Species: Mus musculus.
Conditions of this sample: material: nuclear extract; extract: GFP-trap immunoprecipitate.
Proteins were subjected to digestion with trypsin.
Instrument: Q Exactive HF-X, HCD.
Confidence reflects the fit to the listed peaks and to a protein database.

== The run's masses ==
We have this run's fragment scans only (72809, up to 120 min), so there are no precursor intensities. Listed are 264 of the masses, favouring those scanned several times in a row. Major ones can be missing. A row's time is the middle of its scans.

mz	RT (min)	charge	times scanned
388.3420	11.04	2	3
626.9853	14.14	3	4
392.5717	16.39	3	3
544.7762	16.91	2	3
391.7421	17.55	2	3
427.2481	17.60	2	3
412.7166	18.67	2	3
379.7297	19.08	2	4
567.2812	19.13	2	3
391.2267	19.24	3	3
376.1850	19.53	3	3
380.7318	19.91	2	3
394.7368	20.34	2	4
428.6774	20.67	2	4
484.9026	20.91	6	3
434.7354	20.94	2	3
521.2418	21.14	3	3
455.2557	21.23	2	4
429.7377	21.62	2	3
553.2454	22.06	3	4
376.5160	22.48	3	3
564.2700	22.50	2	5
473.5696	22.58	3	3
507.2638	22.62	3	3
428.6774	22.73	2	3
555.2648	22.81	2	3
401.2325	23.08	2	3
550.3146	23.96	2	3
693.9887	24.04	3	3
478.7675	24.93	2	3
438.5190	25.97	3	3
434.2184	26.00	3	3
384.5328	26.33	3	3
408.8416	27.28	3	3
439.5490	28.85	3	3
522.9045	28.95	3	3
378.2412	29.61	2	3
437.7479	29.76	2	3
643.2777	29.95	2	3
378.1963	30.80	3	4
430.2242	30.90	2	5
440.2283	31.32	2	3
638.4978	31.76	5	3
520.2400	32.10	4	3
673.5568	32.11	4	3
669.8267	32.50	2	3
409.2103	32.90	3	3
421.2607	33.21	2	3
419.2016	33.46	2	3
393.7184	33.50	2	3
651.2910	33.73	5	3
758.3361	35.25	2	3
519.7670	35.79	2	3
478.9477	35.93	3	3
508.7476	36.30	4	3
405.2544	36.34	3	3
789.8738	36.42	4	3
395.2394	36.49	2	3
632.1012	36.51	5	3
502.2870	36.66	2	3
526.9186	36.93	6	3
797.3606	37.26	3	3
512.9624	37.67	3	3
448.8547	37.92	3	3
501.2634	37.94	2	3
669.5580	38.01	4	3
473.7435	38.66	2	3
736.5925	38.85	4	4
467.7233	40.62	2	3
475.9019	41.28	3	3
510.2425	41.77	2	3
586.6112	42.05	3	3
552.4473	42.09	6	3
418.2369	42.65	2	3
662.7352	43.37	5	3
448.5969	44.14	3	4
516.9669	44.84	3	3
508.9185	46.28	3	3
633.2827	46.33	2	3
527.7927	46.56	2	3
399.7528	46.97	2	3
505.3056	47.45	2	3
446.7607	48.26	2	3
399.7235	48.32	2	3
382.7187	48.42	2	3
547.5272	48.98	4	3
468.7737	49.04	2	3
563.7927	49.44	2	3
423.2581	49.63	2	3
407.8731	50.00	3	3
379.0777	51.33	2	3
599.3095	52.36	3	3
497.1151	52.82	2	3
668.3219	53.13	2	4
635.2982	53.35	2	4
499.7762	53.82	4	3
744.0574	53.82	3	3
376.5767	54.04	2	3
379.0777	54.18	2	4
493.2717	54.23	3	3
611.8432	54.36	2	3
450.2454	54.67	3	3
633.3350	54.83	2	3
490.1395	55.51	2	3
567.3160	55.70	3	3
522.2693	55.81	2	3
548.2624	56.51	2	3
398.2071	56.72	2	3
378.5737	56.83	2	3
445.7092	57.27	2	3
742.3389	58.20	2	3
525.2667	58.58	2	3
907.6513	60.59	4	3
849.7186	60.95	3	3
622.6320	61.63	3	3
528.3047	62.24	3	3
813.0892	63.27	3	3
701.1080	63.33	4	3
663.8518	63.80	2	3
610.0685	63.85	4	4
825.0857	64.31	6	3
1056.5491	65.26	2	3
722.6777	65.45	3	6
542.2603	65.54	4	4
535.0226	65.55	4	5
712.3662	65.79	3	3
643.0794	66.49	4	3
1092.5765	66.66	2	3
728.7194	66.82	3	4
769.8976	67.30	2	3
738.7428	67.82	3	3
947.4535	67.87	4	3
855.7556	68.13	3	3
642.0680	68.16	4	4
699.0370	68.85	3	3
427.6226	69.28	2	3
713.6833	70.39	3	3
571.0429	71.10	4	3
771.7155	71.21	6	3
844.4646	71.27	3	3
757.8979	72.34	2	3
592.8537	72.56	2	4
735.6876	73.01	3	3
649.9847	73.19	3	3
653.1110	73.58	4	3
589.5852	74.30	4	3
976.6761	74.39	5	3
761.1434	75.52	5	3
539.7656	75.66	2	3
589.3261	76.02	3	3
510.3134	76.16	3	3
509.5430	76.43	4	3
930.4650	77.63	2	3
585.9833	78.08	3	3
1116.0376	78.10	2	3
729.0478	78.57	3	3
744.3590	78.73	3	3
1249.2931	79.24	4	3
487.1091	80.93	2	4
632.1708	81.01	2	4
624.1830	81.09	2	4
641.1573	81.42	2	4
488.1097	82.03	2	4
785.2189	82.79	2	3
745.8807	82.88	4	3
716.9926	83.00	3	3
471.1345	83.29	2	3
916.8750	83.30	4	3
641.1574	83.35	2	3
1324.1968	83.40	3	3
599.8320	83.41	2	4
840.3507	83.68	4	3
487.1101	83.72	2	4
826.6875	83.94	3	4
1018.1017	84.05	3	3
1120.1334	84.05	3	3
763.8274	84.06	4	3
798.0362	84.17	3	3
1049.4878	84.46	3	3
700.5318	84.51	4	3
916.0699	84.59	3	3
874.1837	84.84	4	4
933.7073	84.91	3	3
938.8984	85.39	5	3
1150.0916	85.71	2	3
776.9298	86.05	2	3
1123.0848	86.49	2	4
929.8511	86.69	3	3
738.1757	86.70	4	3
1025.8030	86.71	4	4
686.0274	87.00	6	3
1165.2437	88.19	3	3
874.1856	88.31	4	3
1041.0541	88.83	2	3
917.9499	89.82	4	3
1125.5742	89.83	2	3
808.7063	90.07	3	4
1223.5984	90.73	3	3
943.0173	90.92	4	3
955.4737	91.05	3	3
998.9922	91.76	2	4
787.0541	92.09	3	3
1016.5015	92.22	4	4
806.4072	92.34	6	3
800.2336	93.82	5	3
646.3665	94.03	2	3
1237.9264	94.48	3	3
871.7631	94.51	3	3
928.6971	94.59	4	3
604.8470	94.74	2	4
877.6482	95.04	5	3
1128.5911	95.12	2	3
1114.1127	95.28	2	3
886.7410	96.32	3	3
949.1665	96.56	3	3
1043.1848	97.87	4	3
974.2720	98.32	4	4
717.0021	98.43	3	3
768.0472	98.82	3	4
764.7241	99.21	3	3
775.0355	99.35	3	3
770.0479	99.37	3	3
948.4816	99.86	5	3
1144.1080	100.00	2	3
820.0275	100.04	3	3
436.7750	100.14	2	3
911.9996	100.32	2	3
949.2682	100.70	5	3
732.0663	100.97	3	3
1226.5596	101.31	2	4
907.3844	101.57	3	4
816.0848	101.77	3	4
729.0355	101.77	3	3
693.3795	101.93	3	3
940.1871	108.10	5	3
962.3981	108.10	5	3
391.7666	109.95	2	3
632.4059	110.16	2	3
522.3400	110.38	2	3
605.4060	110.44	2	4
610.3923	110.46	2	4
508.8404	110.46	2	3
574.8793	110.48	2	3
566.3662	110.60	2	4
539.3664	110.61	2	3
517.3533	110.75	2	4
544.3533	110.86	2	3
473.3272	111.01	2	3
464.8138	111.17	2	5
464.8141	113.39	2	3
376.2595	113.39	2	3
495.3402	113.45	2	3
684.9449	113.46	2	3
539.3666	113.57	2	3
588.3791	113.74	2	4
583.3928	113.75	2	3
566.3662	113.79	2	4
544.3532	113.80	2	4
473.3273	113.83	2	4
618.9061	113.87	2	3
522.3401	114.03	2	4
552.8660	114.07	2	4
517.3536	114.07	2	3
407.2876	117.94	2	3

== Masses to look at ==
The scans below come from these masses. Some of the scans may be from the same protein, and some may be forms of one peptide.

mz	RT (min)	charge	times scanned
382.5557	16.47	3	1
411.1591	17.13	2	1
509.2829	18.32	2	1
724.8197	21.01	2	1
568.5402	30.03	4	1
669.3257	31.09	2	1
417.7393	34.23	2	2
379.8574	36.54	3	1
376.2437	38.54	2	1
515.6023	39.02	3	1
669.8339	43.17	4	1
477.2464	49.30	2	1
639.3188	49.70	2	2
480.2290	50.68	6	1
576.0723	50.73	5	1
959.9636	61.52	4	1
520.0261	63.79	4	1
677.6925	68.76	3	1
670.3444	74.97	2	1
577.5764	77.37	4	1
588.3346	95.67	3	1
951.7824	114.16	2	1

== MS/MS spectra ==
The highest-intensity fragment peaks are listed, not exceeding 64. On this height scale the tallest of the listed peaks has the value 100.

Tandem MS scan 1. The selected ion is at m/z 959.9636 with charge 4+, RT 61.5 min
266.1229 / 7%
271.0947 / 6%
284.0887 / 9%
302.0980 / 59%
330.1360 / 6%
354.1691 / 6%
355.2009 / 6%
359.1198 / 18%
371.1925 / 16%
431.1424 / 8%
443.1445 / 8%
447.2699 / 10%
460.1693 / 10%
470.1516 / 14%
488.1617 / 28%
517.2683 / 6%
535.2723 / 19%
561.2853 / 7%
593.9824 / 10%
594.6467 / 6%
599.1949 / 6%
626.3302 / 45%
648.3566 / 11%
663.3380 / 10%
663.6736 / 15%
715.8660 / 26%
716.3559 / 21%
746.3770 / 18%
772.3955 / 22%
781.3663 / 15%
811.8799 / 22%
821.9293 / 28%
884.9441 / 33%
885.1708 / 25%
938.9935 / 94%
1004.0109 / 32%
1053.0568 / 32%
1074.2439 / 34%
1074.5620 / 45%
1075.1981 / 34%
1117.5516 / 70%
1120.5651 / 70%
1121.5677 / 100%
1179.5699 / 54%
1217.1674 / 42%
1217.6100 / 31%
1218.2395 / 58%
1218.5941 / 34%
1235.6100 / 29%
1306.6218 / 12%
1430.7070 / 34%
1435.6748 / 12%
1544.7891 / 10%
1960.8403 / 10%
Possible identities:
#1 DADGEEDDTEEAKTLIVEPHVIPNRGPYPYNQPK - fairly confident, 90%
From: RNA helicase aquarius (Aqr, Q8CFQ3)
Fragment ions: 938.9935: y16 2+; 302.0980: b3; 626.3302: y16 3+; 1430.7070: y12; 1053.0568: y18 2+; 1217.6100: y32 3+; 821.9293: y14 2+; 488.1617: b5; 715.8660: y12 2+; 772.3955: y13 2+; 359.1198: b4; 746.3770: y6; 470.1516: b5-H2O; 593.9824: y15 3+; 1544.7891: y27-NH3 2+; 1960.8403: b18; 447.2699: int PHVI; 460.1693: a5; 284.0887: b3-H2O; 431.1424: int DGEE; 599.1949: b6-H2O; 355.2009: y3-NH3

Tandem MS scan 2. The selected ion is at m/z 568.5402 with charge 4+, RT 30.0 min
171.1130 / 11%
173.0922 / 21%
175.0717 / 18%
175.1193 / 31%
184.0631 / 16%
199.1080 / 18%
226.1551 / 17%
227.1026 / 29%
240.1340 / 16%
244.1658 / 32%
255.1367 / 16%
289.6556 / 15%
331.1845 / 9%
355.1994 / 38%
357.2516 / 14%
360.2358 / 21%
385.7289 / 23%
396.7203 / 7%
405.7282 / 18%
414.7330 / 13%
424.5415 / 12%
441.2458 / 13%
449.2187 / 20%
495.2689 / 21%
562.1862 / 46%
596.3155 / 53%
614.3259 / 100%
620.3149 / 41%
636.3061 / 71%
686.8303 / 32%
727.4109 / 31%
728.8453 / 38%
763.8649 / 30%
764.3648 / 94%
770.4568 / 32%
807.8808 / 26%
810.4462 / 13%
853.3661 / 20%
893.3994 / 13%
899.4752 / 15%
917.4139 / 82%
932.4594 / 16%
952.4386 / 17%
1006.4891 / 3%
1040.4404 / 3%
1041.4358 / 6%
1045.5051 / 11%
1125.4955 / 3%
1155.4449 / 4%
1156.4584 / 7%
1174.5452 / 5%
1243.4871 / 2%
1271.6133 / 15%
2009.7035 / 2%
Possible identities:
#1 RAPSTTITATPEKPQQDNGMK - fairly confident, 90%
From: Protein cordon-bleu (Cobl, Q5NBX1)
Fragment ions: 614.3259: b6; 764.3648: y14-NH3 2+; 917.4139: y8; 636.3061: y11 2+; 596.3155: b6-H2O; 355.1994: b7-H2O 2+; 686.8303: y12 2+; 727.4109: b7; 763.8649: y14-H2O 2+; 227.1026: int PE; 495.2689: b5-H2O; 173.0922: int TA; 449.2187: y4; 199.1080: int TP; 405.7282: b8-H2O 2+; 226.1551: int KP; 1271.6133: y11; 810.4462: b8-H2O; 441.2458: b9-H2O 2+; 414.7330: b8 2+; 424.5415: y11 3+; 171.1130: int TP-CO; 1045.5051: y9; 1174.5452: y10

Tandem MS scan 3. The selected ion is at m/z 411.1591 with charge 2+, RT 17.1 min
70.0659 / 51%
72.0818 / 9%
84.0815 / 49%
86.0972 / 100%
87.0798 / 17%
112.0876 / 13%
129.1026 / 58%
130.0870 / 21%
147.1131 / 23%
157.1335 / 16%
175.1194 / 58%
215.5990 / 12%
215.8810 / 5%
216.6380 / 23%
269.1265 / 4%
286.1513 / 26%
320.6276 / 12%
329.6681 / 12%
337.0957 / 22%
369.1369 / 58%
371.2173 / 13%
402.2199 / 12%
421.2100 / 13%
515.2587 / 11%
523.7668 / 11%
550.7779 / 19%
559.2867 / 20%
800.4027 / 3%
Possible identities: unknown

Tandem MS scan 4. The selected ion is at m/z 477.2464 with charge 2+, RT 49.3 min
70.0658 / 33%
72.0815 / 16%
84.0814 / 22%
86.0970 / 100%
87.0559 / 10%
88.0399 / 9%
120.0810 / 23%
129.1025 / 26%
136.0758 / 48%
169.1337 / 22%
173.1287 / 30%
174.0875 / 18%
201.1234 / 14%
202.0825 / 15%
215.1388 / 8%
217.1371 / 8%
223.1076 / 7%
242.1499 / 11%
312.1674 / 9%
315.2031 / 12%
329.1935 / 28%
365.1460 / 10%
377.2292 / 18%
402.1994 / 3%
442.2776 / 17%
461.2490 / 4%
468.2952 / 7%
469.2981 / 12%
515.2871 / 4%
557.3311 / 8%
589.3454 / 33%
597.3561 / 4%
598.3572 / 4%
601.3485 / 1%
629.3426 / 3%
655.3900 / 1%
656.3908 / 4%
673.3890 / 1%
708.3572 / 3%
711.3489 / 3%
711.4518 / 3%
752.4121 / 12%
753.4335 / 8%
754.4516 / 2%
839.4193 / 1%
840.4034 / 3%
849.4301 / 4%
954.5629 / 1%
Possible identities:
#1 NSYFLPGR - fairly confident, 95%
From: Protein cordon-bleu (Cobl, Q5NBX1)
Fragment ions: 86.0970: immonium L/I; 136.0758: immonium Y; 589.3454: y5; 70.0658: immonium P; 329.1935: y3; 120.0810: immonium F; 174.0875: a2; 442.2776: y4; 202.0825: b2; 752.4121: y6; 365.1460: b3; 87.0559: a1; 312.1674: y3-NH3

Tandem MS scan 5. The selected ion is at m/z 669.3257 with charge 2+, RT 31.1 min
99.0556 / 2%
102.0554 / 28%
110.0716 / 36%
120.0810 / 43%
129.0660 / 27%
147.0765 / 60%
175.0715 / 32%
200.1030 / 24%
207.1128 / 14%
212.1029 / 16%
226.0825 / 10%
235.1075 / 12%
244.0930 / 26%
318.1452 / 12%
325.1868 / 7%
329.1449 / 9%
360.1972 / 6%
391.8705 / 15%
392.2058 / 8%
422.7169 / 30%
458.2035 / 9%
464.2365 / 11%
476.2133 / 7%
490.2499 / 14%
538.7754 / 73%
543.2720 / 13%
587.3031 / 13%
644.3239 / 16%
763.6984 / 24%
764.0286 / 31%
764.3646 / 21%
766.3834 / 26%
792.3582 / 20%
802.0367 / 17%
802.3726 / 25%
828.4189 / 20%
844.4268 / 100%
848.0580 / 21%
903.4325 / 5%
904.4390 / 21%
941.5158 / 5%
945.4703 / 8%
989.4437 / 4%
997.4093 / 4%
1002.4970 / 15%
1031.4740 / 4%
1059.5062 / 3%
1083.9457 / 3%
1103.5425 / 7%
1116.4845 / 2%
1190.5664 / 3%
Possible identities:
#1 FSTGTPSNSVNAR - confident, 99%
From: Protein cordon-bleu (Cobl, Q5NBX1)
Fragment ions: 844.4268: y8; 120.0810: immonium F; 422.7169: y8 2+; 792.3582: b8; 1002.4970: y10; 207.1128: a2; 543.2720: y11-H2O 2+; 318.1452: b3-H2O; 235.1075: b2; 464.2365: y9-H2O 2+; 945.4703: y9; 1103.5425: y11; 476.2133: b5-H2O; 360.1972: y3; 1190.5664: y12

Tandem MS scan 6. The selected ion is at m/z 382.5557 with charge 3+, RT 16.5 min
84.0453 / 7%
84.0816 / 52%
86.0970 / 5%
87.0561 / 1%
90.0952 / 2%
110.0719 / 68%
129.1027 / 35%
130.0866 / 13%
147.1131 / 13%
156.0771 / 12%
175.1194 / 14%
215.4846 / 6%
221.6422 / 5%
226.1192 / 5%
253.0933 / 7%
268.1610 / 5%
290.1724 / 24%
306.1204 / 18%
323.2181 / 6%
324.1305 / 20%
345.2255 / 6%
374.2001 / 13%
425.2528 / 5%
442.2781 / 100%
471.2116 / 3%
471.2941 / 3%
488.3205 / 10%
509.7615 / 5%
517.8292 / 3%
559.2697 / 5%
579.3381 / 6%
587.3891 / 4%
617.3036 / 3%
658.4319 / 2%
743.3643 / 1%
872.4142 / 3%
Possible identities:
#1 KTEEAVNKVK - fairly confident, 90%
From: Protein CBFA2T2 (Cbfa2t2, O70374)
Fragment ions: 84.0816: immonium K-NH3; 129.1027: y1-H2O; 147.1131: y1; 130.0866: y1-NH3; 488.3205: y4; 84.0453: immonium E-H2O; 559.2697: b5; 587.3891: y5; 471.2116: b4-NH3; 471.2941: y4-NH3; 658.4319: y6; 87.0561: immonium N

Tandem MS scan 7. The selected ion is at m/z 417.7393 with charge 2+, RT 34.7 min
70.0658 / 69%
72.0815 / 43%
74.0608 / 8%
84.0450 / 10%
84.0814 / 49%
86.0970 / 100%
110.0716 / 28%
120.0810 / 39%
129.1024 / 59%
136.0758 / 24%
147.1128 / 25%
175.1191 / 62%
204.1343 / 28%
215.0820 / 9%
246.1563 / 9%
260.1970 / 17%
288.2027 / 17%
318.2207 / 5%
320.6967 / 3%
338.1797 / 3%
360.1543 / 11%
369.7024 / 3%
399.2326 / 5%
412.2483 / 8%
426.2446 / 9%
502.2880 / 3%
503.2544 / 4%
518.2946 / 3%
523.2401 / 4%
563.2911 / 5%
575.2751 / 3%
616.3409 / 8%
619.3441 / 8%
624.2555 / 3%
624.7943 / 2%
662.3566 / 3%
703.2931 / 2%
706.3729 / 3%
Possible identities:
#1 KSPFDIK - fairly confident, 90%
From: RNA helicase aquarius (Aqr, Q8CFQ3)
Fragment ions: 86.0970: immonium L/I; 70.0658: immonium P; 129.1024: y1-H2O; 84.0814: immonium K-NH3; 120.0810: immonium F; 147.1128: y1; 260.1970: y2; 360.1543: int PFD; 619.3441: y5; 706.3729: y6; 575.2751: b5

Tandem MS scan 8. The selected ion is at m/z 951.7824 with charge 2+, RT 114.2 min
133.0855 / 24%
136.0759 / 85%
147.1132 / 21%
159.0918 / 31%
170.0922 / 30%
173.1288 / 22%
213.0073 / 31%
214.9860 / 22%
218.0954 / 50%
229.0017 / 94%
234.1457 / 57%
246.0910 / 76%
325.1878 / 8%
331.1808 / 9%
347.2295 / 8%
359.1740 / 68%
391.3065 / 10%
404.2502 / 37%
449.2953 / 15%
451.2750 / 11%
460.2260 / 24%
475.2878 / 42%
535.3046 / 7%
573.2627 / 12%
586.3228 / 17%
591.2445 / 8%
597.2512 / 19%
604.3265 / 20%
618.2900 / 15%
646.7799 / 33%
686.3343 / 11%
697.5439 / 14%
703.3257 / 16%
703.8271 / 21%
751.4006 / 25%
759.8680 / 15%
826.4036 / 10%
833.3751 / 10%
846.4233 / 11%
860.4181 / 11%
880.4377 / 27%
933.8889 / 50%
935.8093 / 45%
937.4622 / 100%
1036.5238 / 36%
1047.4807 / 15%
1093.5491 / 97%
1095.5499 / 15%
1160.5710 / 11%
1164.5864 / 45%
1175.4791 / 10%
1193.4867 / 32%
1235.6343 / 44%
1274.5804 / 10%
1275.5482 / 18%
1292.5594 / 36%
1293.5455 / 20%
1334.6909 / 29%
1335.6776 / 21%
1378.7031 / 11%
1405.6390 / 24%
Possible identities: no confident match

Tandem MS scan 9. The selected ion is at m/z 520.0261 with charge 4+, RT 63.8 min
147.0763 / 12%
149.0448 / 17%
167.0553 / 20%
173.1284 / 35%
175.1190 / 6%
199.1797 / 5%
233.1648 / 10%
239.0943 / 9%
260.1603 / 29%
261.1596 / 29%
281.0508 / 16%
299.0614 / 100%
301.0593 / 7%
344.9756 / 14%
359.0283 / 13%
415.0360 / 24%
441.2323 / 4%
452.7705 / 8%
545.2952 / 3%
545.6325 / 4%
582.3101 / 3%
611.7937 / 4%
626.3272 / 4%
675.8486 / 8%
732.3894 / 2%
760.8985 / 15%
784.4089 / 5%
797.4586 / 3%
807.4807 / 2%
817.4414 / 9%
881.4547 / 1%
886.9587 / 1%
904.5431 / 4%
Possible identities:
#1 SLNELGIKELYAWDNRR - fairly confident, 90%
From: Protein cordon-bleu (Cobl, Q5NBX1)
Fragment ions: 173.1284: a2; 760.8985: y12 2+; 817.4414: y13 2+; 675.8486: y10 2+; 175.1190: y1; 611.7937: y9 2+; 626.3272: y15 3+; 545.6325: y13 3+ iso1; 545.2952: y13 3+; 732.3894: y11 2+

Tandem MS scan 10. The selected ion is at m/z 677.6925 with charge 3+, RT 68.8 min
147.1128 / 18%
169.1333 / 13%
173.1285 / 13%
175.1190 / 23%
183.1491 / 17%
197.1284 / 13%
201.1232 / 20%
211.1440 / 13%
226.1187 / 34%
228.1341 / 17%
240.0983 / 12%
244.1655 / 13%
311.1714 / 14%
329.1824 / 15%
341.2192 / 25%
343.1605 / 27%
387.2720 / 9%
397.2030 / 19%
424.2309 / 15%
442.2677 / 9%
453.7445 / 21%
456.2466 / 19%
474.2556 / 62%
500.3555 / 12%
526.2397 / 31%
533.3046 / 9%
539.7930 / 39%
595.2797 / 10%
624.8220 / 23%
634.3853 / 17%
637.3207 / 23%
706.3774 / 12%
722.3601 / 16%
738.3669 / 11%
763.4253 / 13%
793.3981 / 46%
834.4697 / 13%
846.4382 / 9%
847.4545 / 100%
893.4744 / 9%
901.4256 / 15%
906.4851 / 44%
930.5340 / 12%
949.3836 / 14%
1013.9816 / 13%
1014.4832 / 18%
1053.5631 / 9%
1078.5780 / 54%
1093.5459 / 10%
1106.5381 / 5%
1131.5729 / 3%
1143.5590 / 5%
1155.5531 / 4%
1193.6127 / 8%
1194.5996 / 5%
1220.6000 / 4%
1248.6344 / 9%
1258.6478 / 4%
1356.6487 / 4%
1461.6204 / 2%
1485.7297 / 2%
Possible identities:
#1 ISQIQQLNQMPLYPTEK - confident, 99%
From: RNA helicase aquarius (Aqr, Q8CFQ3)
Fragment ions: 847.4545: y7; 474.2556: y4; 637.3207: y5; 201.1232: b2; 456.2466: y4-H2O; 147.1128: y1; 722.3601: y12-H2O 2+; 329.1824: b3; 424.2309: y7 2+; 311.1714: b3-H2O; 173.1285: a2; 442.2677: b4; 1053.5631: b9; 1220.6000: y10

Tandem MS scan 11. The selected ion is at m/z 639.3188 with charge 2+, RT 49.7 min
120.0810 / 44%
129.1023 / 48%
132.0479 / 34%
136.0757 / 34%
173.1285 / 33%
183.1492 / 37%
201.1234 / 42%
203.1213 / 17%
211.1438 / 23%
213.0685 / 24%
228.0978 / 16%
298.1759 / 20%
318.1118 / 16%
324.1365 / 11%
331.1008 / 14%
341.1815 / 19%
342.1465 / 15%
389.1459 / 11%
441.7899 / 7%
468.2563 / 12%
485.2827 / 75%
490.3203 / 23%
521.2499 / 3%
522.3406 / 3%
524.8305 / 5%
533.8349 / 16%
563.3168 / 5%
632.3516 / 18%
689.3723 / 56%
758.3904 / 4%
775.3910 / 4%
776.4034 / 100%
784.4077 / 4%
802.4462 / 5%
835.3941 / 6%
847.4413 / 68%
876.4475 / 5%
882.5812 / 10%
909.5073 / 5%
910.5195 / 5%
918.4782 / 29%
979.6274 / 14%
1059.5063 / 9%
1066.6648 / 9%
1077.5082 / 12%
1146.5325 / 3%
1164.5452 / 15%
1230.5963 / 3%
Possible identities: unknown

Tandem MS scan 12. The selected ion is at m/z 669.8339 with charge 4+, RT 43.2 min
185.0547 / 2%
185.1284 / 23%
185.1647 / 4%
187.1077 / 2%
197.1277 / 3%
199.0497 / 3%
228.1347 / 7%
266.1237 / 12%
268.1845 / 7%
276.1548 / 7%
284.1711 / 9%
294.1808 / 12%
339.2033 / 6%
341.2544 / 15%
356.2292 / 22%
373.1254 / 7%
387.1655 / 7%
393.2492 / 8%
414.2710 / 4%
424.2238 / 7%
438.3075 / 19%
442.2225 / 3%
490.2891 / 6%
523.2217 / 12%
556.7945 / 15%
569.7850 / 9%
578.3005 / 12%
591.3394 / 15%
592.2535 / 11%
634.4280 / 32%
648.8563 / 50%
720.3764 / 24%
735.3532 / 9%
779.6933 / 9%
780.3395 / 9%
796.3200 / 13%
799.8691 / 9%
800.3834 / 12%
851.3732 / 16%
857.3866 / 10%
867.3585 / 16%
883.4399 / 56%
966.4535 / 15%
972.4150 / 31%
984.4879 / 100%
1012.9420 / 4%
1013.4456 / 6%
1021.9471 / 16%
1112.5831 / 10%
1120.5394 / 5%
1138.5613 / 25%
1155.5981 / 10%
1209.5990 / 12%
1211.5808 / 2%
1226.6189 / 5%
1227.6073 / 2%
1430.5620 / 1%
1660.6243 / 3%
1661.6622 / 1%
Possible identities:
#1 KLVPPVVDDDEEEERQIGNTEHK - fairly confident, 90%
From: Sister chromatid cohesion protein PDS5 homolog B (Pds5b, Q4VA53)
Fragment ions: 634.4280: b6; 972.4150: y16 2+; 438.3075: b4; 1021.9471: y17 2+; 341.2544: b3; 294.1808: int VPP; 857.3866: y14 2+; 284.1711: y2; 799.8691: y13 2+; 735.3532: y12 2+; 393.2492: int VPPV; 268.1845: b5 2+; 1013.4456: y17-H2O 2+ iso1; 1012.9420: y17-H2O 2+

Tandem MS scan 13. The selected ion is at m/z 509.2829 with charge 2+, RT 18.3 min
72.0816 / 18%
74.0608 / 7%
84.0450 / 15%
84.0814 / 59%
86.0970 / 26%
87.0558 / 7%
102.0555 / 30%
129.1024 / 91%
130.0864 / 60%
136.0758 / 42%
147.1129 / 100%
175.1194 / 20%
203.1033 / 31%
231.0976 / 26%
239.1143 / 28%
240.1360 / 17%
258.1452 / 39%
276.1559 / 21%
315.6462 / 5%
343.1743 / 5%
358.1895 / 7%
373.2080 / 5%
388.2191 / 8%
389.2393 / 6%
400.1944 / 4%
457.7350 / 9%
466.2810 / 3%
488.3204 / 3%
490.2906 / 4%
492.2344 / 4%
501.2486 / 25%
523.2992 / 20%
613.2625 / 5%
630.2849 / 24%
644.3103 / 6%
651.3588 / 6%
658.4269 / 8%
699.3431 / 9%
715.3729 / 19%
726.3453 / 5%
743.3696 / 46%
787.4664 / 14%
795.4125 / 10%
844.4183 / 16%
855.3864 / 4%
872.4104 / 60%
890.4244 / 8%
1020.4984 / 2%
Relative to scan 6, the neutral mass is about 128.09 Da lighter. Shared peaks include scan 6's y1, y4 and y6.
Possible identities:
#1 TEEAVNKVK - fairly confident, 85%
From: Protein CBFA2T2 (Cbfa2t2, O70374)
Fragment ions: 147.1129: y1; 129.1024: y1-H2O; 130.0864: y1-NH3; 84.0814: immonium K-NH3; 203.1033: a2; 102.0555: immonium E; 231.0976: b2; 72.0816: immonium V; 84.0450: immonium E-H2O; 787.4664: y7; 658.4269: y6; 87.0558: immonium N; 74.0608: a1; 488.3204: y4

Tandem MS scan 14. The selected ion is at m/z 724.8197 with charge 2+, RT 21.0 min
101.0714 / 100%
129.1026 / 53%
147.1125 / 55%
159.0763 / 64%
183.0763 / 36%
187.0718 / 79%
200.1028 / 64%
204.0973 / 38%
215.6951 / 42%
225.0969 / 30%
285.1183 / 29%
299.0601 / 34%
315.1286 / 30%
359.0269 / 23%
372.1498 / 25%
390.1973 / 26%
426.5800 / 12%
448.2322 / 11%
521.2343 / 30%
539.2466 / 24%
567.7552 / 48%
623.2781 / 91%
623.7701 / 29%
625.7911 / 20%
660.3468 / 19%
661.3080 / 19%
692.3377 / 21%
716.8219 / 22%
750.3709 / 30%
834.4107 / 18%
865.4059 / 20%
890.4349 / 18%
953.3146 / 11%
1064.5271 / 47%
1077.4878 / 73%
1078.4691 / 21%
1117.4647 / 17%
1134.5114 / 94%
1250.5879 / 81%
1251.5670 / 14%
Possible identities:
#1 DAQGPDDTKMNEK - confident, 99%
From: Sister chromatid cohesion protein PDS5 homolog B (Pds5b, Q4VA53)
Fragment ions: 101.0714: immonium Q; 1134.5114: y10; 623.2781: y11-NH3 2+; 187.0718: b2; 1077.4878: y9; 200.1028: int AQ; 159.0763: a2; 147.1125: y1; 129.1026: y1-H2O; 567.7552: y10 2+; 315.1286: b3; 750.3709: y6; 521.2343: y4; 390.1973: y3; 372.1498: b4; 539.2466: y9 2+; 865.4059: y7

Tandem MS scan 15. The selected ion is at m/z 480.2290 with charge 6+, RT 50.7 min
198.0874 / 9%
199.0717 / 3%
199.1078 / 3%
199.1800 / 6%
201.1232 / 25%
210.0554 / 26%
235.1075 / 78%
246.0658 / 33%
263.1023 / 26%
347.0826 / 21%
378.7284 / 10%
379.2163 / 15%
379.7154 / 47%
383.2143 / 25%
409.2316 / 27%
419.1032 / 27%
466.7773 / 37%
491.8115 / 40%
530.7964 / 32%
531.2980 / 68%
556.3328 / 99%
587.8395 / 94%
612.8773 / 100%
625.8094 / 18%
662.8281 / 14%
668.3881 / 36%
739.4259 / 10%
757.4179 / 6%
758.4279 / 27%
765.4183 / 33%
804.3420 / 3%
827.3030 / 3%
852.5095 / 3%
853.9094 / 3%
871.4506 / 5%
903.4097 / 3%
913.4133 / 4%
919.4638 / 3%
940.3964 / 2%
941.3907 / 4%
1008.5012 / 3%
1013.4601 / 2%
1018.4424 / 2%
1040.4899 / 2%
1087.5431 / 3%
Possible identities:
#1 TVAYFYDPDVGNFHYGAGHPMKPHR - tentative, 60%
From: Histone deacetylase 3 (Hdac3, O88895), if the peptide is right
Fragment ions: 765.4183: y6; 409.2316: y3; 383.2143: y6 2+; 201.1232: b2; 625.8094: y11 2+; 1087.5431: y10

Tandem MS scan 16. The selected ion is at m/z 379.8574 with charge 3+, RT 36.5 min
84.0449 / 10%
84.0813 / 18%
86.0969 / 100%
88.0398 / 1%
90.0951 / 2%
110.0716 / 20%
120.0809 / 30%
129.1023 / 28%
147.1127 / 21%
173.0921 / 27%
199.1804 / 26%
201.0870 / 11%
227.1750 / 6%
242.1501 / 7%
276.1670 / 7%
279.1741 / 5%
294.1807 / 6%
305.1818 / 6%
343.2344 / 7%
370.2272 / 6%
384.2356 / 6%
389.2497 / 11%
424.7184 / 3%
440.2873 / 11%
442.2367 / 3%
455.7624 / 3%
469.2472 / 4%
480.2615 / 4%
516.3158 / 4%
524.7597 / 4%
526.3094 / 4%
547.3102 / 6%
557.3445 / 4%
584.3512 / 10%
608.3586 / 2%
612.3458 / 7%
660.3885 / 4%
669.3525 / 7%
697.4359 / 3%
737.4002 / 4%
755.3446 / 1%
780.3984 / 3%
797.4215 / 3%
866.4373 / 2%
Possible identities:
#1 AEAEEKWFK - confident, 99%
From: Serine/Arginine-related protein 53 (Rsrc1, Q9DBU6)
Fragment ions: 120.0809: immonium F; 129.1023: y1-H2O; 173.0921: a2; 147.1127: y1; 84.0813: immonium K-NH3; 201.0870: b2; 84.0449: immonium E-H2O; 294.1807: y2; 524.7597: y8-H2O 2+; 480.2615: y3; 737.4002: y5; 469.2472: y7 2+; 424.7184: y6-H2O 2+; 866.4373: y6; 608.3586: y4

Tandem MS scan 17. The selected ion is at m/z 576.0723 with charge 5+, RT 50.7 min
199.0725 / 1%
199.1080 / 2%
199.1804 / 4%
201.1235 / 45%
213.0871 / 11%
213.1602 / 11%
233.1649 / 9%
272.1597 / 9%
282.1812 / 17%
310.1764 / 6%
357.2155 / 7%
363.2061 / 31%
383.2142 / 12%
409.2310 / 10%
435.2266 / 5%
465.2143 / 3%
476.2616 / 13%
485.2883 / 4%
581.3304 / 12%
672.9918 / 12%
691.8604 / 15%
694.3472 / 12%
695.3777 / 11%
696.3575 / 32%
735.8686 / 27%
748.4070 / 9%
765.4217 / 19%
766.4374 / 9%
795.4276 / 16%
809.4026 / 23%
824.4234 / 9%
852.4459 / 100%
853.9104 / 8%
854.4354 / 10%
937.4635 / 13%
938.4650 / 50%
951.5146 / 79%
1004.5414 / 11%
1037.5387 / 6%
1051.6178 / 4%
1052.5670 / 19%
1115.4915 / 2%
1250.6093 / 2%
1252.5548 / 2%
Possible identities:
#1 TVAYFYDPDVGNFHYGAGHPMKPHR - fairly confident, 90%
From: Histone deacetylase 3 (Hdac3, O88895)
Fragment ions: 201.1235: b2; 765.4217: y6; 694.3472: y12 2+; 383.2142: y6 2+; 672.9918: y18 3+; 409.2310: y3; 272.1597: b3; 748.4070: y6-NH3; 435.2266: b4; 1250.6093: y11

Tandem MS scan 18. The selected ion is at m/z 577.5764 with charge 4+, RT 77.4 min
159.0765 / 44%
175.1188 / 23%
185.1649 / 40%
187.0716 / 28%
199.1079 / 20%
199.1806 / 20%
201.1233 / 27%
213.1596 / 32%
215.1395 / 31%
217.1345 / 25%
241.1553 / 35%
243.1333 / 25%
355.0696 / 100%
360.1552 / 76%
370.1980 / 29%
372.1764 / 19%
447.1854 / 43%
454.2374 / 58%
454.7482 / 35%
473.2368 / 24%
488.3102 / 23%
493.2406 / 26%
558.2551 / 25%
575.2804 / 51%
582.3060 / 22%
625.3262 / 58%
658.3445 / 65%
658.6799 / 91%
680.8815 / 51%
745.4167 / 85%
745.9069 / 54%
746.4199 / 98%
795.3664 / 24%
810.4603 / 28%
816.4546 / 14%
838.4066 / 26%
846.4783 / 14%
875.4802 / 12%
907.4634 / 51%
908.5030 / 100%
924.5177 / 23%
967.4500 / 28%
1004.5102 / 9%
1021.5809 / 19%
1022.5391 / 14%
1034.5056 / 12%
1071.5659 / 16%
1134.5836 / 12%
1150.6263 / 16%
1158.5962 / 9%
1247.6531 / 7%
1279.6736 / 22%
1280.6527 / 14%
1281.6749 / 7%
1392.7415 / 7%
Possible identities:
#1 KSPFDIKVIEEIYEKEIVK - confident, 99%
From: RNA helicase aquarius (Aqr, Q8CFQ3)
Fragment ions: 908.5030: y7; 746.4199: y12 2+; 360.1552: int PFD; 575.2804: b5; 447.1854: int SPFD; 454.7482: y7 2+; 810.4603: y13 2+; 558.2551: b5-NH3; 473.2368: int PFDI; 924.5177: y15 2+; 488.3102: y4; 1279.6736: y10; 199.1079: b2-NH3; 1021.5809: y8; 372.1764: int IEE; 1150.6263: y9; 816.4546: b7; 1022.5391: b17-H2O 2+; 1392.7415: y11

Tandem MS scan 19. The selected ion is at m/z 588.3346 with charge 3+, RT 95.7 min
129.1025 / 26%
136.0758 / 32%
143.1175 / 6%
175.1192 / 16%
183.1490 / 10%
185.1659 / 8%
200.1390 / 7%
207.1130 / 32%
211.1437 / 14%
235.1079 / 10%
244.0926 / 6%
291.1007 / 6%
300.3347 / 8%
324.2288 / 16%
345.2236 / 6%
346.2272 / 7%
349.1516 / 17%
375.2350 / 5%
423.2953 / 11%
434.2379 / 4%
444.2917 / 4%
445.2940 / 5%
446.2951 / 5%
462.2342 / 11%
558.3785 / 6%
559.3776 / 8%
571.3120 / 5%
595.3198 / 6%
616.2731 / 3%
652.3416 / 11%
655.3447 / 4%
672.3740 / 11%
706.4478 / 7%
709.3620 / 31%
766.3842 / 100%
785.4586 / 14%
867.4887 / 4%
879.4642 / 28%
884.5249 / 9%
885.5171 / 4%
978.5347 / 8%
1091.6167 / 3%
Possible identities:
#1 SFNIPLLVLGGGGYTVR - confident, 99%
From: Histone deacetylase 3 (Hdac3, O88895)
Fragment ions: 766.3842: y8; 207.1130: a2; 136.0758: immonium Y; 709.3620: y7; 879.4642: y9; 349.1516: b3; 324.2288: int IPL; 175.1192: y1; 785.4586: b7; 211.1437: int IP; 462.2342: b4; 423.2953: int PLLV; 652.3416: y6; 672.3740: b6; 183.1490: int IP-CO; 235.1079: b2; 884.5249: b8; 978.5347: y10; 595.3198: y5; 375.2350: y3; 655.3447: b6-NH3; 434.2379: a4; 1091.6167: y11

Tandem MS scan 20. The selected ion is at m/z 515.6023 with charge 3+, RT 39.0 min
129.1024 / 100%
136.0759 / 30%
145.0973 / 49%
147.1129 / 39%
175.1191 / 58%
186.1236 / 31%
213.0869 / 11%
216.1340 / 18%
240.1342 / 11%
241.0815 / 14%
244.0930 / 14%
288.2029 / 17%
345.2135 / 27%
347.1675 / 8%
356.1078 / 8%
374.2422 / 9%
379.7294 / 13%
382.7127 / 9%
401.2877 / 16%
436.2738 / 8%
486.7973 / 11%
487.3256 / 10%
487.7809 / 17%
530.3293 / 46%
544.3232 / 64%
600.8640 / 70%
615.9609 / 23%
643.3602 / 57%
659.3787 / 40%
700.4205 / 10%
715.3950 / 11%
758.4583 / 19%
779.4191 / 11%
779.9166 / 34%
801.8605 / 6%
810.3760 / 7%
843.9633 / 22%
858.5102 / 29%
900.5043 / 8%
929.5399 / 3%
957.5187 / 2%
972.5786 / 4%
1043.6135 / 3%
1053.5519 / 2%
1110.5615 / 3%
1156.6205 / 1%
Possible identities:
#1 EEDQATLVEQVKR - confident, 99%
From: Serine/Arginine-related protein 53 (Rsrc1, Q9DBU6)
Fragment ions: 175.1191: y1; 659.3787: y5; 758.4583: y6; 241.0815: b2-H2O; 379.7294: y6 2+; 486.7973: y8 2+; 436.2738: y7 2+; 356.1078: b3-H2O; 972.5786: y8; 1043.6135: y9
Probably co-isolated: TAGSQVINLK (2+), giving 147.1129: y1; 374.2422: y3; 487.3256: y4; 858.5102: y8; 929.5399: y9

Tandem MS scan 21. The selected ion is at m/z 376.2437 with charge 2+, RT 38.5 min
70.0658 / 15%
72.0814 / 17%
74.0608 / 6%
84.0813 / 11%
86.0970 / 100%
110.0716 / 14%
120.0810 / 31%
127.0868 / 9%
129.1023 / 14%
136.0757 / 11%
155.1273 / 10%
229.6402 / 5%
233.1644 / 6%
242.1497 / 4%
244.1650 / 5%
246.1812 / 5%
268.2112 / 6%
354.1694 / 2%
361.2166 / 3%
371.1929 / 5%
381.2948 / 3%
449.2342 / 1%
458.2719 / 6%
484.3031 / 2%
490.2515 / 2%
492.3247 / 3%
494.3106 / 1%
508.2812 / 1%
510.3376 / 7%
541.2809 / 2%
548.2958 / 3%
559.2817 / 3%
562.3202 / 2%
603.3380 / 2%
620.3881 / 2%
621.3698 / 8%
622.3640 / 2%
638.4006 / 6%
Possible identities:
#1 AGLELLK(+8.01) - tentative, 55%
From: Sister chromatid cohesion protein PDS5 homolog B (Pds5b, Q4VA53), if the peptide is right
Fragment ions: 86.0970: immonium L/I; 155.1273: y1; 510.3376: y4; 268.2112: y2; 371.1929: b4; 242.1497: b3; 381.2948: y3; 492.3247: y4-H2O

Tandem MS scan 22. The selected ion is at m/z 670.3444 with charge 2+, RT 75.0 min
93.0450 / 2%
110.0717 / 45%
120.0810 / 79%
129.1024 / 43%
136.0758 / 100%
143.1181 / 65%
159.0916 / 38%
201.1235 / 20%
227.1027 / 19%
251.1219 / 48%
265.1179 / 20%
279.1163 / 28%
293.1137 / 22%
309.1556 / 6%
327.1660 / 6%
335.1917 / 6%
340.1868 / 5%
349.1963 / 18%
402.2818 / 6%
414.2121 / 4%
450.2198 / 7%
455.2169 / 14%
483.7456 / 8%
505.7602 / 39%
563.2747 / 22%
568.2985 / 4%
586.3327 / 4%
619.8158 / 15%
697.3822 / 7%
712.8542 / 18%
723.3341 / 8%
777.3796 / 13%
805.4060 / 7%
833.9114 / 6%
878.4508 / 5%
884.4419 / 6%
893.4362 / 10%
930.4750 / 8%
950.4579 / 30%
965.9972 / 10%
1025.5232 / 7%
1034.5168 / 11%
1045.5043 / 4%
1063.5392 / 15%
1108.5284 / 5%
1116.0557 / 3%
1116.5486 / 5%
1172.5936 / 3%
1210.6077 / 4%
Possible identities: not identified

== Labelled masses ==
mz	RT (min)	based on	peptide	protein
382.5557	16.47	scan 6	KTEEAVNKVK	Cbfa2t2
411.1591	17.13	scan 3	no label	-
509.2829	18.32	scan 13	TEEAVNKVK	Cbfa2t2
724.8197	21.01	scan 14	DAQGPDDTKMNEK	Pds5b
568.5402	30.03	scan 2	RAPSTTITATPEKPQQDNGMK	Cobl
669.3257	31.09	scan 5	FSTGTPSNSVNAR	Cobl
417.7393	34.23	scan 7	KSPFDIK	Aqr
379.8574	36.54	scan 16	AEAEEKWFK	Rsrc1
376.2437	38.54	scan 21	AGLELLK(+8.01) (uncertain)	Pds5b, if the peptide is right
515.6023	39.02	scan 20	EEDQATLVEQVKR	Rsrc1
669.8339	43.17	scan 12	KLVPPVVDDDEEEERQIGNTEHK	Pds5b
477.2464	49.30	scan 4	NSYFLPGR	Cobl
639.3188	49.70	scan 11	no label	-
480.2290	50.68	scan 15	TVAYFYDPDVGNFHYGAGHPMKPHR (uncertain)	Hdac3, if the peptide is right
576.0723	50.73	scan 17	TVAYFYDPDVGNFHYGAGHPMKPHR	Hdac3
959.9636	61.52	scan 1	DADGEEDDTEEAKTLIVEPHVIPNRGPYPYNQPK	Aqr
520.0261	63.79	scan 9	SLNELGIKELYAWDNRR	Cobl
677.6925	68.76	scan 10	ISQIQQLNQMPLYPTEK	Aqr
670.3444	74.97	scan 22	no label	-
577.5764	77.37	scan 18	KSPFDIKVIEEIYEKEIVK	Aqr
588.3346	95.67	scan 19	SFNIPLLVLGGGGYTVR	Hdac3
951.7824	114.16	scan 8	no label	-

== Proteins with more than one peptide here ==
- Scans 1, 7, 10 and 18: 4 peptides of RNA helicase aquarius (Aqr, Q8CFQ3). These scans cover residues 38-56, 415-431 and 763-796 of its 1481 residues.
- Scans 2, 4, 5 and 9: 4 peptides of Protein cordon-bleu (Cobl, Q5NBX1). These scans cover residues 212-228, 865-885, 1049-1056 and 1302-1314 of its 1337 residues.
- Scans 6 and 13: 2 peptides of Protein CBFA2T2 (Cbfa2t2, O70374). These scans cover residues 431-440 of its 594 residues.
- Scans 12 and 14: 2 peptides of Sister chromatid cohesion protein PDS5 homolog B (Pds5b, Q4VA53). These scans cover residues 1052-1064 and 1316-1338 of its 1446 residues. Scan 21 may belong here too.
- Scans 16 and 20: 2 peptides of Serine/Arginine-related protein 53 (Rsrc1, Q9DBU6). These scans cover residues 216-228 and 310-318 of its 334 residues.
- Scans 17 and 19: 2 peptides of Histone deacetylase 3 (Hdac3, O88895). These scans cover residues 4-28 and 285-301 of its 428 residues. Scan 15 may belong here too.